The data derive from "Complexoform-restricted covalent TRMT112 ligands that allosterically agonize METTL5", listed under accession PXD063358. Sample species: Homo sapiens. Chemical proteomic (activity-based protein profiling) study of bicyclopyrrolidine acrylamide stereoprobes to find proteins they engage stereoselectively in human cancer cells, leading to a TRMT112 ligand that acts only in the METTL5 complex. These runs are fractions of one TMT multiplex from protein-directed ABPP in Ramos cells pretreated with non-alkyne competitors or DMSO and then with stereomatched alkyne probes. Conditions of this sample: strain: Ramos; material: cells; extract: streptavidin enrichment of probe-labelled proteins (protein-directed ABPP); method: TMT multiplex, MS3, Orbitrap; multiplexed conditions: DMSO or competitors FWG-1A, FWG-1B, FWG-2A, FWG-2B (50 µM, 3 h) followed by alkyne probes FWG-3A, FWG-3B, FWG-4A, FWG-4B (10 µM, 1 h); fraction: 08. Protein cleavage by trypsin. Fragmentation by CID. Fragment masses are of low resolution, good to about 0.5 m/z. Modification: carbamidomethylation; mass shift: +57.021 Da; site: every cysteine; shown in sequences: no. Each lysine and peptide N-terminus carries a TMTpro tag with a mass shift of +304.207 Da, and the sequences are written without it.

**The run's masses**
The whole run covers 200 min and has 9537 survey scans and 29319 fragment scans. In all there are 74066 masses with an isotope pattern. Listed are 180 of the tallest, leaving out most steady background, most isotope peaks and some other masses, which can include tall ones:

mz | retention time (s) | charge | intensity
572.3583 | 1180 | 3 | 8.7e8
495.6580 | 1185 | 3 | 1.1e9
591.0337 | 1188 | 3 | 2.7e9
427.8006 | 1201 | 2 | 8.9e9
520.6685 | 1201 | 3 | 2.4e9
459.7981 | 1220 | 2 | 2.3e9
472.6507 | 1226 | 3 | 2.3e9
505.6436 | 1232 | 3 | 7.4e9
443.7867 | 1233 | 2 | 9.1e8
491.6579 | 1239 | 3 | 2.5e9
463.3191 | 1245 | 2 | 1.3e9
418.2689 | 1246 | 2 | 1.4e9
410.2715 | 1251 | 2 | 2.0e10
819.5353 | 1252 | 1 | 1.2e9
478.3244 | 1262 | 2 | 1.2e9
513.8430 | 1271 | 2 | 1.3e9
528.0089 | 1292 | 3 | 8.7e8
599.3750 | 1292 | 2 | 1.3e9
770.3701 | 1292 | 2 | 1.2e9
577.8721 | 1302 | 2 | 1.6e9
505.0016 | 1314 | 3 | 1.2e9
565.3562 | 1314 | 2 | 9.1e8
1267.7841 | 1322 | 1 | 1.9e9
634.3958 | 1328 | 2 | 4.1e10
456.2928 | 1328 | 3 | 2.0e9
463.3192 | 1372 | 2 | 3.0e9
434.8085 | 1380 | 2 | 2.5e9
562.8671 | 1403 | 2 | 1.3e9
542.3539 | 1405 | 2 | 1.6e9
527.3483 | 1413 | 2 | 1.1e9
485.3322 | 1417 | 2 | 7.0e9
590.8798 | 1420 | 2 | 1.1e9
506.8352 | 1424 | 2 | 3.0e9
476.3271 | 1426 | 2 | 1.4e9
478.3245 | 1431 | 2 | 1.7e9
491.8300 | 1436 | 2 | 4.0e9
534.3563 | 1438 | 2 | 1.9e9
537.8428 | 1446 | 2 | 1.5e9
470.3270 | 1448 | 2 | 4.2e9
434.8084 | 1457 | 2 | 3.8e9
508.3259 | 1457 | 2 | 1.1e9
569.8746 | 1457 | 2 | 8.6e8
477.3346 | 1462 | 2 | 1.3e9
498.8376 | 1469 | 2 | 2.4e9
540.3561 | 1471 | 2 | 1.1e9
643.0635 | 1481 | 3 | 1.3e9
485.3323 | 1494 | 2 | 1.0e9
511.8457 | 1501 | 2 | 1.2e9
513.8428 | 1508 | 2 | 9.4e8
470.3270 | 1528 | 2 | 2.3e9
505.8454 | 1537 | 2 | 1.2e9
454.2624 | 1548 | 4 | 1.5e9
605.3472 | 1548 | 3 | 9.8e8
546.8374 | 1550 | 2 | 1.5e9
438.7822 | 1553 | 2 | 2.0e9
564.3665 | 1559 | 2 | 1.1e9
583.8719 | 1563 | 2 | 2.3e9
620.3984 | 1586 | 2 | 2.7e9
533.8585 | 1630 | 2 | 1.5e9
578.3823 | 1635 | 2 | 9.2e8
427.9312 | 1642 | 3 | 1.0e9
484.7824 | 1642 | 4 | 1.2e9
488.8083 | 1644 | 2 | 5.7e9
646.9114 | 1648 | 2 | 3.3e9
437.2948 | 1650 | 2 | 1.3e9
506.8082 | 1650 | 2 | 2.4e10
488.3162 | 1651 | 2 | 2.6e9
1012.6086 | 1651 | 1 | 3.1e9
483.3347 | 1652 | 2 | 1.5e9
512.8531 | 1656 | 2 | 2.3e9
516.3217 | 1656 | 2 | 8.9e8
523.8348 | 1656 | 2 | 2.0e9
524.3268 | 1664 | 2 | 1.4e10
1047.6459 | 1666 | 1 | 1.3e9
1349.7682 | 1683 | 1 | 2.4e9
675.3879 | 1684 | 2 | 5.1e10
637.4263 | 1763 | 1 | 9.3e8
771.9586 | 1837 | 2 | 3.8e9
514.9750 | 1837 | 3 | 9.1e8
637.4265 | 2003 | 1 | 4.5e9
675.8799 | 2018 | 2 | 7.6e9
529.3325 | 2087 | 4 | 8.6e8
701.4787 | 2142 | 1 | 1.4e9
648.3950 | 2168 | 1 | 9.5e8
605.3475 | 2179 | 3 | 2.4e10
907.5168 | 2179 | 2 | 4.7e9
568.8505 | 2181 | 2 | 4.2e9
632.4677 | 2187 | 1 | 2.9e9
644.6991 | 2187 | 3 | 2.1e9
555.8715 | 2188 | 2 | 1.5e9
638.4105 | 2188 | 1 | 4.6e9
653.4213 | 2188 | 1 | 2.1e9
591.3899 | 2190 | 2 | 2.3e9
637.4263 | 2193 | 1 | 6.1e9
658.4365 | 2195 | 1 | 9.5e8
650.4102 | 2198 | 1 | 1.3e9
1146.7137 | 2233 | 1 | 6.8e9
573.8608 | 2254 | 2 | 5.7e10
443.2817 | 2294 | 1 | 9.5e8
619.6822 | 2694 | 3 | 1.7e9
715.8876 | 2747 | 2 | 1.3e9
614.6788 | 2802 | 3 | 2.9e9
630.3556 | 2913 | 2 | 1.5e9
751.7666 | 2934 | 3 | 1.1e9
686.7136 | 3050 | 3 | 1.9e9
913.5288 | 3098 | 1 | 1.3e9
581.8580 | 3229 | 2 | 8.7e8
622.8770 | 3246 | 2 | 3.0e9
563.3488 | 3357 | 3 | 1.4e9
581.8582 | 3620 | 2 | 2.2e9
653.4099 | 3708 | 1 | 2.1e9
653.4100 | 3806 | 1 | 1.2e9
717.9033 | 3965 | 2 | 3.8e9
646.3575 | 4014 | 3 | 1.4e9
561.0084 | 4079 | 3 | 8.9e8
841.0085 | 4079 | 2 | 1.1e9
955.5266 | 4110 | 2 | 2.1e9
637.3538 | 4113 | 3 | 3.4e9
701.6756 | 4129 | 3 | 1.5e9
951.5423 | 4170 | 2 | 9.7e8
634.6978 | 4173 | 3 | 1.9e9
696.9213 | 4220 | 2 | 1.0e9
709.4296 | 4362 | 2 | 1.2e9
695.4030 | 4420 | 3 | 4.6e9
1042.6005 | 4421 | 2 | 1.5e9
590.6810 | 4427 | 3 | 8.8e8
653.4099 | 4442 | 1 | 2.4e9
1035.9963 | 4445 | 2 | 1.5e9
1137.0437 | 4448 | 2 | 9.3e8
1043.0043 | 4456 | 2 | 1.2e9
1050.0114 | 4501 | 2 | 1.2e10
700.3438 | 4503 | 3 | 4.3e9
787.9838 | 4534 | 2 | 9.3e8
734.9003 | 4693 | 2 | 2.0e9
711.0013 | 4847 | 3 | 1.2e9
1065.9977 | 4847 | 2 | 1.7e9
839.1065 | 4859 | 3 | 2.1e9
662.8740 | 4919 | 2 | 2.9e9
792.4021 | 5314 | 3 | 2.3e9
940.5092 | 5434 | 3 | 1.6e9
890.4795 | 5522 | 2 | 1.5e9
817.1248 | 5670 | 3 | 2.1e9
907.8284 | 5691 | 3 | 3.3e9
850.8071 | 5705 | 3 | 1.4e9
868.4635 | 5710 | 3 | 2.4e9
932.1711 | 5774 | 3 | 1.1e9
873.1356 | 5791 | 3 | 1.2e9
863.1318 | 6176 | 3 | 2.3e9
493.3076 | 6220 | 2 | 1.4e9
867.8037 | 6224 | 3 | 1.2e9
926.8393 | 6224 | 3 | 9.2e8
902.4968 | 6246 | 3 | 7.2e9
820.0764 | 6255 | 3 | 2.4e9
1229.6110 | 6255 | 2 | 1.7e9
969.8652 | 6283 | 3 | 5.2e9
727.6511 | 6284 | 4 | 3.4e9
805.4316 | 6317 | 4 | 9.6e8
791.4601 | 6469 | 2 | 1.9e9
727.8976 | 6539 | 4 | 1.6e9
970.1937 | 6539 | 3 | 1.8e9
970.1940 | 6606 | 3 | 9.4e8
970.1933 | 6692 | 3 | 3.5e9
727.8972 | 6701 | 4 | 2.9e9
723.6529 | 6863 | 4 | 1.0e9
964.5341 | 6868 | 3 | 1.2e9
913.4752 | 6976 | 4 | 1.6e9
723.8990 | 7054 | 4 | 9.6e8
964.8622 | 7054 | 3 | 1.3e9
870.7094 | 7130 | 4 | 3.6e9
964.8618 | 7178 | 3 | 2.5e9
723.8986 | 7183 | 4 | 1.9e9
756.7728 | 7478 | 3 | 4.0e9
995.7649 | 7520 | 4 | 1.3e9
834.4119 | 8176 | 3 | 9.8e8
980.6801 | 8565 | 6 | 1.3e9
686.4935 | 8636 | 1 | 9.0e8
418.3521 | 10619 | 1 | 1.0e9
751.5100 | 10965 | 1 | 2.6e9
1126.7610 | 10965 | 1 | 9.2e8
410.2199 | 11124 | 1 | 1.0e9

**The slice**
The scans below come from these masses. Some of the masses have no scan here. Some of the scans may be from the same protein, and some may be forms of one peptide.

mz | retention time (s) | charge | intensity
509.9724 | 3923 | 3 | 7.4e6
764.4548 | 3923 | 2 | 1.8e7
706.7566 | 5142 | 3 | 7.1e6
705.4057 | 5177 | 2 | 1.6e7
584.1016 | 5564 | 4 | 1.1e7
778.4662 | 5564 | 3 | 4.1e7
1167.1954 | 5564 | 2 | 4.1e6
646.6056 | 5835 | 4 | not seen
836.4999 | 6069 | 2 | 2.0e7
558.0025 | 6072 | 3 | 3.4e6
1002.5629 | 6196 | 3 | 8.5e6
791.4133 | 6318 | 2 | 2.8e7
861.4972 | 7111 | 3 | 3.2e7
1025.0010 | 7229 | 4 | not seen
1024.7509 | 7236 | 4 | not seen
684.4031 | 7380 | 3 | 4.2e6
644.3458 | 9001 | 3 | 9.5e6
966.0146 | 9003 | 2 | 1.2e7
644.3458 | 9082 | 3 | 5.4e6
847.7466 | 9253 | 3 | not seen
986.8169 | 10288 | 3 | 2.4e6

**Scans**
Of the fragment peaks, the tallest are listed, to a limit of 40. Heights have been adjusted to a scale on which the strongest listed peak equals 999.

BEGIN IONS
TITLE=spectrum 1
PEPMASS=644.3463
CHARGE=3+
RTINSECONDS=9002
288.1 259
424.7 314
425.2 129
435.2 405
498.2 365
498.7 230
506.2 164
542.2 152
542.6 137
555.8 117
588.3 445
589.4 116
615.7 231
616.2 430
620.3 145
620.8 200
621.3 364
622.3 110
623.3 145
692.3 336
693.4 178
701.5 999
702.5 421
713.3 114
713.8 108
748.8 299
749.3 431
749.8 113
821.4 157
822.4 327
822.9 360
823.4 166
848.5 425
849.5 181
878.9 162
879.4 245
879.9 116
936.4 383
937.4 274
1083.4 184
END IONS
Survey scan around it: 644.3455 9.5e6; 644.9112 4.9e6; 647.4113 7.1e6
Interpretation: GLLLFM[Oxidation]DEADAFLR (0.99)
Matched peaks: y2 288.1, y3 435.2, y4 506.2, y9^2 542.2, b7^2 555.8, b3 588.3, b3+i 589.4, y10^2 616.2, b8^2 620.8, y5 621.3, y5+i 622.3, y6 692.3, y6+i 693.4, b4 701.5, b4+i 702.5, b10^2 713.3, b11^2 749.3, y7 821.4, b12^2 822.9, b5 848.5, b5+i 849.5, b13^2 879.4, y8 936.4, y8+i 937.4, y9 1083.4

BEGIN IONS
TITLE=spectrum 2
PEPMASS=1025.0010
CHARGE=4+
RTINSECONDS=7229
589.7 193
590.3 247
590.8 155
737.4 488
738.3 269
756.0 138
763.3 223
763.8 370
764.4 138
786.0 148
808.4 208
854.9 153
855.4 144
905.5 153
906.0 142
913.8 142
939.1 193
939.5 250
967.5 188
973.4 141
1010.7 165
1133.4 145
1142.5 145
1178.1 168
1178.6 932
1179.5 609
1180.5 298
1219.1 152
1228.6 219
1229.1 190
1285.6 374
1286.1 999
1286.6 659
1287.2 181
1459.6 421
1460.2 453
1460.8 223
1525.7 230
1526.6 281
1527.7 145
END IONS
Interpretation: GVEHPLSGVQGETLTSWSLATDPSYPCLAGPCTFR with an M+2 precursor (0.65); else GVEHPLSGVQ[Deamidated]GETLTSWSLATDPSYPCLAGPCTFR with an M+1 precursor (0.25)
Matched peaks for the first candidate: y10^2 589.7, b3 590.3, y6 737.4, y6+i 738.3, y13^2 763.8, y7 808.4, b14^2 854.9, b15^2 905.5, b19^2 1142.5, b20^2 1178.1, y10 1178.6, y10+i 1179.5, b21^2 1228.6, b22^2 1286.1, b25^2 1459.6, y13 1525.7

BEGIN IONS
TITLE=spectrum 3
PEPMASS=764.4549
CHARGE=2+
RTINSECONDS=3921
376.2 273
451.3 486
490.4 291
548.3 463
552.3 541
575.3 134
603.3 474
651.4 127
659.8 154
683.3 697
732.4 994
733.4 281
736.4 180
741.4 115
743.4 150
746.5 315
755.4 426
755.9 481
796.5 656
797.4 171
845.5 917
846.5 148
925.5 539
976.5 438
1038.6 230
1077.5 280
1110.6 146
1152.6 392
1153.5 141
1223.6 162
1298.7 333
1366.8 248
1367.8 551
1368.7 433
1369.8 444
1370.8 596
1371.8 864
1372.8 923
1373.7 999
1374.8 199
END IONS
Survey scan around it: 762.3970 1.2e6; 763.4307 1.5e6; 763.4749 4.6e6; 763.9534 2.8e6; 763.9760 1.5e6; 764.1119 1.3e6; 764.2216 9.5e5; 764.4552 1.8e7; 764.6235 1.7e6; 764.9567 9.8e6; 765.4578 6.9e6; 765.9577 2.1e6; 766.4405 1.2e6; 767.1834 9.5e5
Interpretation: ANLEIMTK (0.99)
Matched peaks: b1 376.2, y1 451.3, b2 490.4, y2 552.3, a3 575.3, b3 603.3, y3 683.3, b4 732.4, b4+i 733.4, p-H2O^2 755.4, y4 796.5, y4+i 797.4, b5 845.5, b5+i 846.5, y5 925.5, b6 976.5, y6 1038.6, b7 1077.5, y7 1152.6, y7+i 1153.5

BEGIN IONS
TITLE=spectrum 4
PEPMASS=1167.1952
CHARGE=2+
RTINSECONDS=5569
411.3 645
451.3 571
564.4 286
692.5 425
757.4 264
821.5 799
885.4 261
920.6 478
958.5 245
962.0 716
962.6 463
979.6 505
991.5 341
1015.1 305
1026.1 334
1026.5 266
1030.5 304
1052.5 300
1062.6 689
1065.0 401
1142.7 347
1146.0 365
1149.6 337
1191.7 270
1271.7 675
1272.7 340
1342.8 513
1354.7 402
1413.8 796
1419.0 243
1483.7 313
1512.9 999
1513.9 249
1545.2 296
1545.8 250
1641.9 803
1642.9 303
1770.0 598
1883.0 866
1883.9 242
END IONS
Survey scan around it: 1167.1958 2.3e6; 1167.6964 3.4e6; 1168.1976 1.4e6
Interpretation: LKEYEAAVEQLK (0.99)
Matched peaks: y1 451.3, y2 564.4, y3 692.5, b8^2 757.4, y4 821.5, b10^2 885.4, y5 920.6, y11^2 958.5, b3-NH3 962.6, b3 979.6, y6 991.5, y7 1062.6, b4 1142.7, y8 1191.7, b5 1271.7, b5+i 1272.7, b6 1342.8, y9 1354.7, b7 1413.8, y10 1483.7, b8 1512.9, b8+i 1513.9, b9 1641.9, b9+i 1642.9, b10 1770.0, b11 1883.0, b11+i 1883.9

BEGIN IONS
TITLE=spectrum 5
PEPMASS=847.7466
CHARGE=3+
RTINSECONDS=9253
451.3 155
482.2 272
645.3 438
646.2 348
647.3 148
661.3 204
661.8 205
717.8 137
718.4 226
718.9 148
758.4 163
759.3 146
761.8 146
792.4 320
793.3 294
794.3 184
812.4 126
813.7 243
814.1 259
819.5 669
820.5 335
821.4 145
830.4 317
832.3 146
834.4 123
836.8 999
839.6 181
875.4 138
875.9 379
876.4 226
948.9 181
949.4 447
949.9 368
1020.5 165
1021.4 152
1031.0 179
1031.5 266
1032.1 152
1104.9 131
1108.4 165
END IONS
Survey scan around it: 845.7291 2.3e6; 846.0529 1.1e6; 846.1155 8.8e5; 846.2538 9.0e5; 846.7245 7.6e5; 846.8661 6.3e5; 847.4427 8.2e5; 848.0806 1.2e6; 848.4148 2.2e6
Interpretation: ALDNTPEFELSDIFYFCR (0.90)
Matched peaks: y3 482.2, y4 645.3, b9^2 661.8, b10^2 717.8, b4 718.4, y5 792.4, y12^2 813.7, b5 819.5, b5+i 820.5, b13^2 875.9, b14^2 949.4, y7 1020.5, b15^2 1031.0

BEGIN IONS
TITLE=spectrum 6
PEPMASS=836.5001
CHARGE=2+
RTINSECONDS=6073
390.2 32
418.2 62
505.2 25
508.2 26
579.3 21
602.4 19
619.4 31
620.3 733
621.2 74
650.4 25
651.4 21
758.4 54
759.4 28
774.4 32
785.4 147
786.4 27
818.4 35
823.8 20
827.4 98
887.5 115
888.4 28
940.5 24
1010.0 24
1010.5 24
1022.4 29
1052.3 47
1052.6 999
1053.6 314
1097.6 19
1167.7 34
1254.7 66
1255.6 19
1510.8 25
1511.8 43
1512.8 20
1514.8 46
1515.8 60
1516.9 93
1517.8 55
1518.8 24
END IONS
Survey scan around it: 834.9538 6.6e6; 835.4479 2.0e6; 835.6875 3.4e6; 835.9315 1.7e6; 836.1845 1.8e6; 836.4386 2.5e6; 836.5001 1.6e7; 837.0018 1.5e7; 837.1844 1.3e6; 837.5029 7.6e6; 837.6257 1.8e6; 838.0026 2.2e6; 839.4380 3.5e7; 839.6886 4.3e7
Interpretation: LSDPGIPITVLSR (0.99)
Matched peaks: a1 390.2, b1 418.2, b2 505.2, b3-H2O 602.4, b3 620.3, b3+i 621.2, b5 774.4, y7 785.4, y7+i 786.4, p-H2O^2 827.4, b6 887.5, b6+i 888.4, y10 1052.6, y10+i 1053.6, b8 1097.6, y11 1167.7, y12 1254.7, y12+i 1255.6

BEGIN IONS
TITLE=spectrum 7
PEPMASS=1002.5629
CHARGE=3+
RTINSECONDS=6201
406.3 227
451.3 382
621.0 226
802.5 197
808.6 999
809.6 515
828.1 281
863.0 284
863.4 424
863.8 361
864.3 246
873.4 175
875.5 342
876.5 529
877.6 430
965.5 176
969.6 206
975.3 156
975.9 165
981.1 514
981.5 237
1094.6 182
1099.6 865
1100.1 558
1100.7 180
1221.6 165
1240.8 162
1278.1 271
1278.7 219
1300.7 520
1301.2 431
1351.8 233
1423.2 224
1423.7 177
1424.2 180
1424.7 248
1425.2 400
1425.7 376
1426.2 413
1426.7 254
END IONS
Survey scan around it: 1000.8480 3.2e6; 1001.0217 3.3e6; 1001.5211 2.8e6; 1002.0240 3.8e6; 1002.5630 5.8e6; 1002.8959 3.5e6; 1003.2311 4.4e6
Interpretation: TPWLYEQEGEVEKPFIK (0.99)
Matched peaks: b1 406.3, y1 451.3, y5^2 621.0, b4 802.5, y4 808.6, y4+i 809.6, y9^2 828.1, b5 965.5, b6 1094.6, b13^2 1099.6, b15^2 1221.6, y5 1240.8, b16^2 1278.1, y16^2 1300.7, b8 1351.8

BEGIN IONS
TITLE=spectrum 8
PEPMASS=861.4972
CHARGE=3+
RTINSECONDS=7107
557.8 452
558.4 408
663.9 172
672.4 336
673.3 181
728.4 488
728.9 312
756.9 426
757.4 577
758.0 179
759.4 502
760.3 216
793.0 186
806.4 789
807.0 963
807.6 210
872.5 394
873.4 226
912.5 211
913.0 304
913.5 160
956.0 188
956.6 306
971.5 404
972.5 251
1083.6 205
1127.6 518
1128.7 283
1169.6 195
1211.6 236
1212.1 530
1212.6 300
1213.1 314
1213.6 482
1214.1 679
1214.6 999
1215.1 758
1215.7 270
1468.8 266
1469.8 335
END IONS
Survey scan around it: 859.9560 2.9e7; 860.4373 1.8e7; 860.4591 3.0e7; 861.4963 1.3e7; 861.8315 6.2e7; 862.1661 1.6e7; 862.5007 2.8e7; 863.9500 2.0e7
Interpretation: LLSRPQDVLEGVVLSPSLEAR (0.99)
Matched peaks: b7^2 557.8, b9^2 663.9, y6 672.4, y6+i 673.3, b10^2 728.4, b11^2 757.4, y7 759.4, y7+i 760.3, b12^2 807.0, y8 872.5, y8+i 873.4, b14^2 913.0, b15^2 956.6, y9 971.5, y9+i 972.5, y20^2 1083.6, y11 1127.6, y11+i 1128.7, b19^2 1169.6, b8 1213.6, y14 1468.8

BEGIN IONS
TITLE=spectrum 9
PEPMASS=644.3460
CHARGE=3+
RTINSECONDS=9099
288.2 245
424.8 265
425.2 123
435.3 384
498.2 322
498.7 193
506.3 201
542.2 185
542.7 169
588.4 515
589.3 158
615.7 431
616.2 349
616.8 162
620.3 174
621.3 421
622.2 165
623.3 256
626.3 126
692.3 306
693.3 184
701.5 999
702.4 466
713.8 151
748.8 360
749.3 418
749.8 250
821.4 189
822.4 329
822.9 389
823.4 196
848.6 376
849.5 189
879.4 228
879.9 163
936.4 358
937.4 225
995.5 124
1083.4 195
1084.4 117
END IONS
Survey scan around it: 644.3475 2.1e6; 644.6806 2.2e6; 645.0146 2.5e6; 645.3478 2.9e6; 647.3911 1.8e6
The same precursor as scan 1, but 2 min later. Recurring here: scan 1's y4, y5, y6, y7, y8, y9, y9^2 and y10^2.
Interpretation: GLLLFM[Oxidation]DEADAFLR (0.99)
Matched peaks: y2 288.2, b5^2 424.8, y3 435.3, y4 506.3, y9^2 542.2, b3 588.4, b3+i 589.3, y10^2 615.7, b8^2 620.3, y5 621.3, y5+i 622.2, y6 692.3, b4 701.5, b4+i 702.4, b10^2 713.8, b11^2 749.3, y7 821.4, b12^2 822.9, b5 848.6, b5+i 849.5, b13^2 879.4, y8 936.4, y8+i 937.4, b6 995.5, y9 1083.4, y9+i 1084.4

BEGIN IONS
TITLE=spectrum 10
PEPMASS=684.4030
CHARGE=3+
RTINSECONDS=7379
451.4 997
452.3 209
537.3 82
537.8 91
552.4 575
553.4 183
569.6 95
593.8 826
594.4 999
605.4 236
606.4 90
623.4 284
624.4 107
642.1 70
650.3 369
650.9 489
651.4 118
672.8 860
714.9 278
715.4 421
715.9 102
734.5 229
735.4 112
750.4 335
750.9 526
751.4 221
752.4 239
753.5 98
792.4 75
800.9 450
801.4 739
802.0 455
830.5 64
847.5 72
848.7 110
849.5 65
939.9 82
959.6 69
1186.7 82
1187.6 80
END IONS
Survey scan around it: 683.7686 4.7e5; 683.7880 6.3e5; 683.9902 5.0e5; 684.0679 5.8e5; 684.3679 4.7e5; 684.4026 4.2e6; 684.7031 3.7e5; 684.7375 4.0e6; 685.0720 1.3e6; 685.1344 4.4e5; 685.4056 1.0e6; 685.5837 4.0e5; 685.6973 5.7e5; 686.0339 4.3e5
Interpretation: ANLNLENLLEATK (0.99)
Matched peaks: y1 451.4, y1+i 452.3, b7^2 537.3, y2 552.4, y2+i 553.4, b8^2 593.8, y3-H2O 605.4, y3-H2O+i 606.4, y3 623.4, y3+i 624.4, b9^2 650.9, b10^2 715.4, y4-H2O 734.5, y4-H2O+i 735.4, b11^2 750.9, y4 752.4, y4+i 753.5, b12^2 801.4, b5 830.5, y5-H2O 847.5, b6 959.6, b8 1186.7

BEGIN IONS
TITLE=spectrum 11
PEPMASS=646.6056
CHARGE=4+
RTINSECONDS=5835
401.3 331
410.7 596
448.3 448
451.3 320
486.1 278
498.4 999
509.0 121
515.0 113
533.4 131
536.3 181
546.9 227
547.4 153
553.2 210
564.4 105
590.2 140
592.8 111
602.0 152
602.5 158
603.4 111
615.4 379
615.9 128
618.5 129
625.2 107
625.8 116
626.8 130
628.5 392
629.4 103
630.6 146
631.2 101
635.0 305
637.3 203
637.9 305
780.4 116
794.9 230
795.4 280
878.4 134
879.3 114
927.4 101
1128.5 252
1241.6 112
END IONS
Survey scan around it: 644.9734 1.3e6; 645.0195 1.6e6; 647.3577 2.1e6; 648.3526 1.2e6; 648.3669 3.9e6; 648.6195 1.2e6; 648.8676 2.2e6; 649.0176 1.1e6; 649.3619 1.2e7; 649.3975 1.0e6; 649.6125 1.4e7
Interpretation: KEEPHLLSNFEDFLTR (0.99)
Matched peaks: b3^2 or y12^3 498.4, y4 536.3, b4^2 546.9, b9^3 553.2, b5^2 615.4, y6 780.4, y13^2 795.4, y7 927.4, y9 1128.5, y10 1241.6

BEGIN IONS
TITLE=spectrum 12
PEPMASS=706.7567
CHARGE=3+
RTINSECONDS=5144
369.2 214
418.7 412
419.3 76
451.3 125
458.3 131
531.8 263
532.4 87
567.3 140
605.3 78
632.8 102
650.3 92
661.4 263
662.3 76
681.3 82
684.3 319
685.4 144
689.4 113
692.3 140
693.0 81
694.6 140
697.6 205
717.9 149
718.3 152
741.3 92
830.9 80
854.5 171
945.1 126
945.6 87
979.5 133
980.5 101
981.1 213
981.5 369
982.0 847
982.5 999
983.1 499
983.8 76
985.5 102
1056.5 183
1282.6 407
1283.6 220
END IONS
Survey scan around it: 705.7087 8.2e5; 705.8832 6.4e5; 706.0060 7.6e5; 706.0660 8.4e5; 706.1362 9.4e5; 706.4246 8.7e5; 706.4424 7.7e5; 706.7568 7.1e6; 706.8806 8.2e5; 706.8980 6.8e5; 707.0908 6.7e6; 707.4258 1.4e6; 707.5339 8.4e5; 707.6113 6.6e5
Interpretation: KVPEAMGLPEAVLR (0.99)
Matched peaks: y3-H2O or b1^2 369.2, b2^2 418.7, y4 458.3, b4^2 531.8, b5^2 567.3, b6^2 or y12-H2O^2 632.8, b7^2 661.4, y6 684.3, y6+i 685.4, b8^2 718.3, b10^2 830.9, y8 854.5, y9 985.5, y10 1056.5, y12 1282.6, y12+i 1283.6

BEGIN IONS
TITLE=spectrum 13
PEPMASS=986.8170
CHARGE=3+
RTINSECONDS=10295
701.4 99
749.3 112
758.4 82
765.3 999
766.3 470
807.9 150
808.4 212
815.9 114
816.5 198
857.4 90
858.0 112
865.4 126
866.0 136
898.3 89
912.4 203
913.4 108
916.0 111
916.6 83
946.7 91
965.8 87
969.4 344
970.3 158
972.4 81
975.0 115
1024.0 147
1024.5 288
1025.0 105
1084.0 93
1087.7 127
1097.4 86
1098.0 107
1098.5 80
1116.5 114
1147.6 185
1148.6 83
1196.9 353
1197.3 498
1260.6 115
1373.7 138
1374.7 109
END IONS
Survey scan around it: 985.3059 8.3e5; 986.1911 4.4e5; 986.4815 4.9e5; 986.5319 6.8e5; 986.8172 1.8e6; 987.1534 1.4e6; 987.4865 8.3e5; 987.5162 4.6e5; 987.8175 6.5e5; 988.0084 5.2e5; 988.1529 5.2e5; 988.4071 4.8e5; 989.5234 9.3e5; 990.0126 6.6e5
Interpretation: APMLDESVIIQLVEM[Oxidation]GFPM[Oxidation]DACR (0.90)
Matched peaks: y6 765.3, y6+i 766.3, b12^2 807.9, b13^2 857.4, y7 912.4, y7+i 913.4, y8 969.4, y8+i 970.3, b16^2 1024.0, y9 1116.5, b8 1147.6, b8+i 1148.6, b9 1260.6, b10 1373.7, b10+i 1374.7

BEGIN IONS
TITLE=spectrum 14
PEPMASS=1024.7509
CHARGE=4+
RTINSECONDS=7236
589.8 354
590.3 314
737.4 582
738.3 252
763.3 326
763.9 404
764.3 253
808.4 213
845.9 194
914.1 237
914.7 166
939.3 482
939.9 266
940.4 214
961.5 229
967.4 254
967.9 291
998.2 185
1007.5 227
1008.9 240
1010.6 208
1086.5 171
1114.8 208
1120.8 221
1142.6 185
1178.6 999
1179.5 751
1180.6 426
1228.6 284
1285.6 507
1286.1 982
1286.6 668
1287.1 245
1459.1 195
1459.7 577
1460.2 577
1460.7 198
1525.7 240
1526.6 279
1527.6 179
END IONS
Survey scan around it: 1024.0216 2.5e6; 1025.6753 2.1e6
Interpretation: GVEHPLSGVQGETLTSWSLATDPSYPCLAGPCTFR with an M+1 precursor (0.55)
Matched peaks: y10^2 589.8, b3 590.3, y6 737.4, y6+i 738.3, y13^2 763.3, y7 808.4, y10 1178.6, y10+i 1179.5, b21^2 1228.6, b22^2 1286.1, b25^2 1459.7, y13 1525.7, y13+i 1526.6

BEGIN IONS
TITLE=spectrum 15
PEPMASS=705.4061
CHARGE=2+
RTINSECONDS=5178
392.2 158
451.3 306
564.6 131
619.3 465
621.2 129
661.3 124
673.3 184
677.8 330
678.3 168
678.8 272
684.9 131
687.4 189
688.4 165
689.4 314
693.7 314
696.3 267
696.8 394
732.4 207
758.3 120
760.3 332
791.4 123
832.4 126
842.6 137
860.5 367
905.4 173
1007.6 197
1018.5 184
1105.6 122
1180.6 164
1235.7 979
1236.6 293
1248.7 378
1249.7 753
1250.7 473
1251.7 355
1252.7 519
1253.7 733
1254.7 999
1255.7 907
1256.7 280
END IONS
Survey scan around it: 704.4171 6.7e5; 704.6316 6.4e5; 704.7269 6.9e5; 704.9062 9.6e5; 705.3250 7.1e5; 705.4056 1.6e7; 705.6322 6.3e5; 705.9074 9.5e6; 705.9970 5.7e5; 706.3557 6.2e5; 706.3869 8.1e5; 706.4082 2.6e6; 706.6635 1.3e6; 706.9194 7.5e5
Interpretation: SINLQFLDR (0.99)
Matched peaks: b1 392.2, b3 619.3, y5-NH3 661.3, y5 678.3, p-H2O^2 696.3, b4 732.4, y6 791.4, b5 860.5, y7 905.4, b6 1007.6, y8 1018.5, b8 1235.7, b8+i 1236.6

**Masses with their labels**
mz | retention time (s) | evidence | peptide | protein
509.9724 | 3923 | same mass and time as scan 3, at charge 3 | ANLEIMTK | HLA-DRA
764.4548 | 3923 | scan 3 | ANLEIMTK | HLA-DRA
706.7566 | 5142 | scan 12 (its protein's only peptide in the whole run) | KVPEAMGLPEAVLR | ITPRIP (rests on one peptide)
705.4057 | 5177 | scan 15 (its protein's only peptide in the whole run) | SINLQFLDR | CYP27B1 (rests on one peptide)
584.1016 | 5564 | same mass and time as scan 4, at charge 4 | LKEYEAAVEQLK | ATAD3B (or a close relative)
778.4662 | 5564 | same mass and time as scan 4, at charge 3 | LKEYEAAVEQLK | ATAD3B (or a close relative)
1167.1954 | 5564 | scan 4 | LKEYEAAVEQLK | ATAD3B (or a close relative)
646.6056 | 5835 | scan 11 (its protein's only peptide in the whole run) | KEEPHLLSNFEDFLTR | CRACR2A (rests on one peptide)
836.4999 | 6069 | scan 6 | LSDPGIPITVLSR | JAK1
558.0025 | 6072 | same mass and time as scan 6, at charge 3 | LSDPGIPITVLSR | JAK1
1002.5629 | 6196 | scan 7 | TPWLYEQEGEVEKPFIK | PCM1
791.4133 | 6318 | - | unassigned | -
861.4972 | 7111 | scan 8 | LLSRPQDVLEGVVLSPSLEAR | ATAD3B (or a close relative)
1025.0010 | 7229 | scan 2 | GVEHPLSGVQGETLTSWSLATDPSYPCLAGPCTFR with an M+2 precursor (uncertain) | ATAD3B
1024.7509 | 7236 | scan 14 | GVEHPLSGVQGETLTSWSLATDPSYPCLAGPCTFR with an M+1 precursor (uncertain) | ATAD3B, if the peptide is right
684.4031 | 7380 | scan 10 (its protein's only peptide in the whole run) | ANLNLENLLEATK | KIF15 (rests on one peptide)
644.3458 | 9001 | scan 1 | GLLLFM[Oxidation]DEADAFLR | ATAD3B
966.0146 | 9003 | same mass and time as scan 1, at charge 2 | GLLLFM[Oxidation]DEADAFLR | ATAD3B
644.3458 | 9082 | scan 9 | GLLLFM[Oxidation]DEADAFLR | ATAD3B
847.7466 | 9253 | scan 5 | ALDNTPEFELSDIFYFCR | GPAT4
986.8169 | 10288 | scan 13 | APMLDESVIIQLVEM[Oxidation]GFPM[Oxidation]DACR | a variant or close relative of USP5

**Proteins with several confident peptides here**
- Scans 1, 2, 4, 8 and 9: 4 peptides of ATPase family AAA domain-containing protein 3B (ATAD3B, Q5T9A4). These scans cover residues 93-104, 307-327, 405-418 and 580-614 of its 648 residues. 2 of the peptides could also come from a close relative. Scan 14 may belong here too.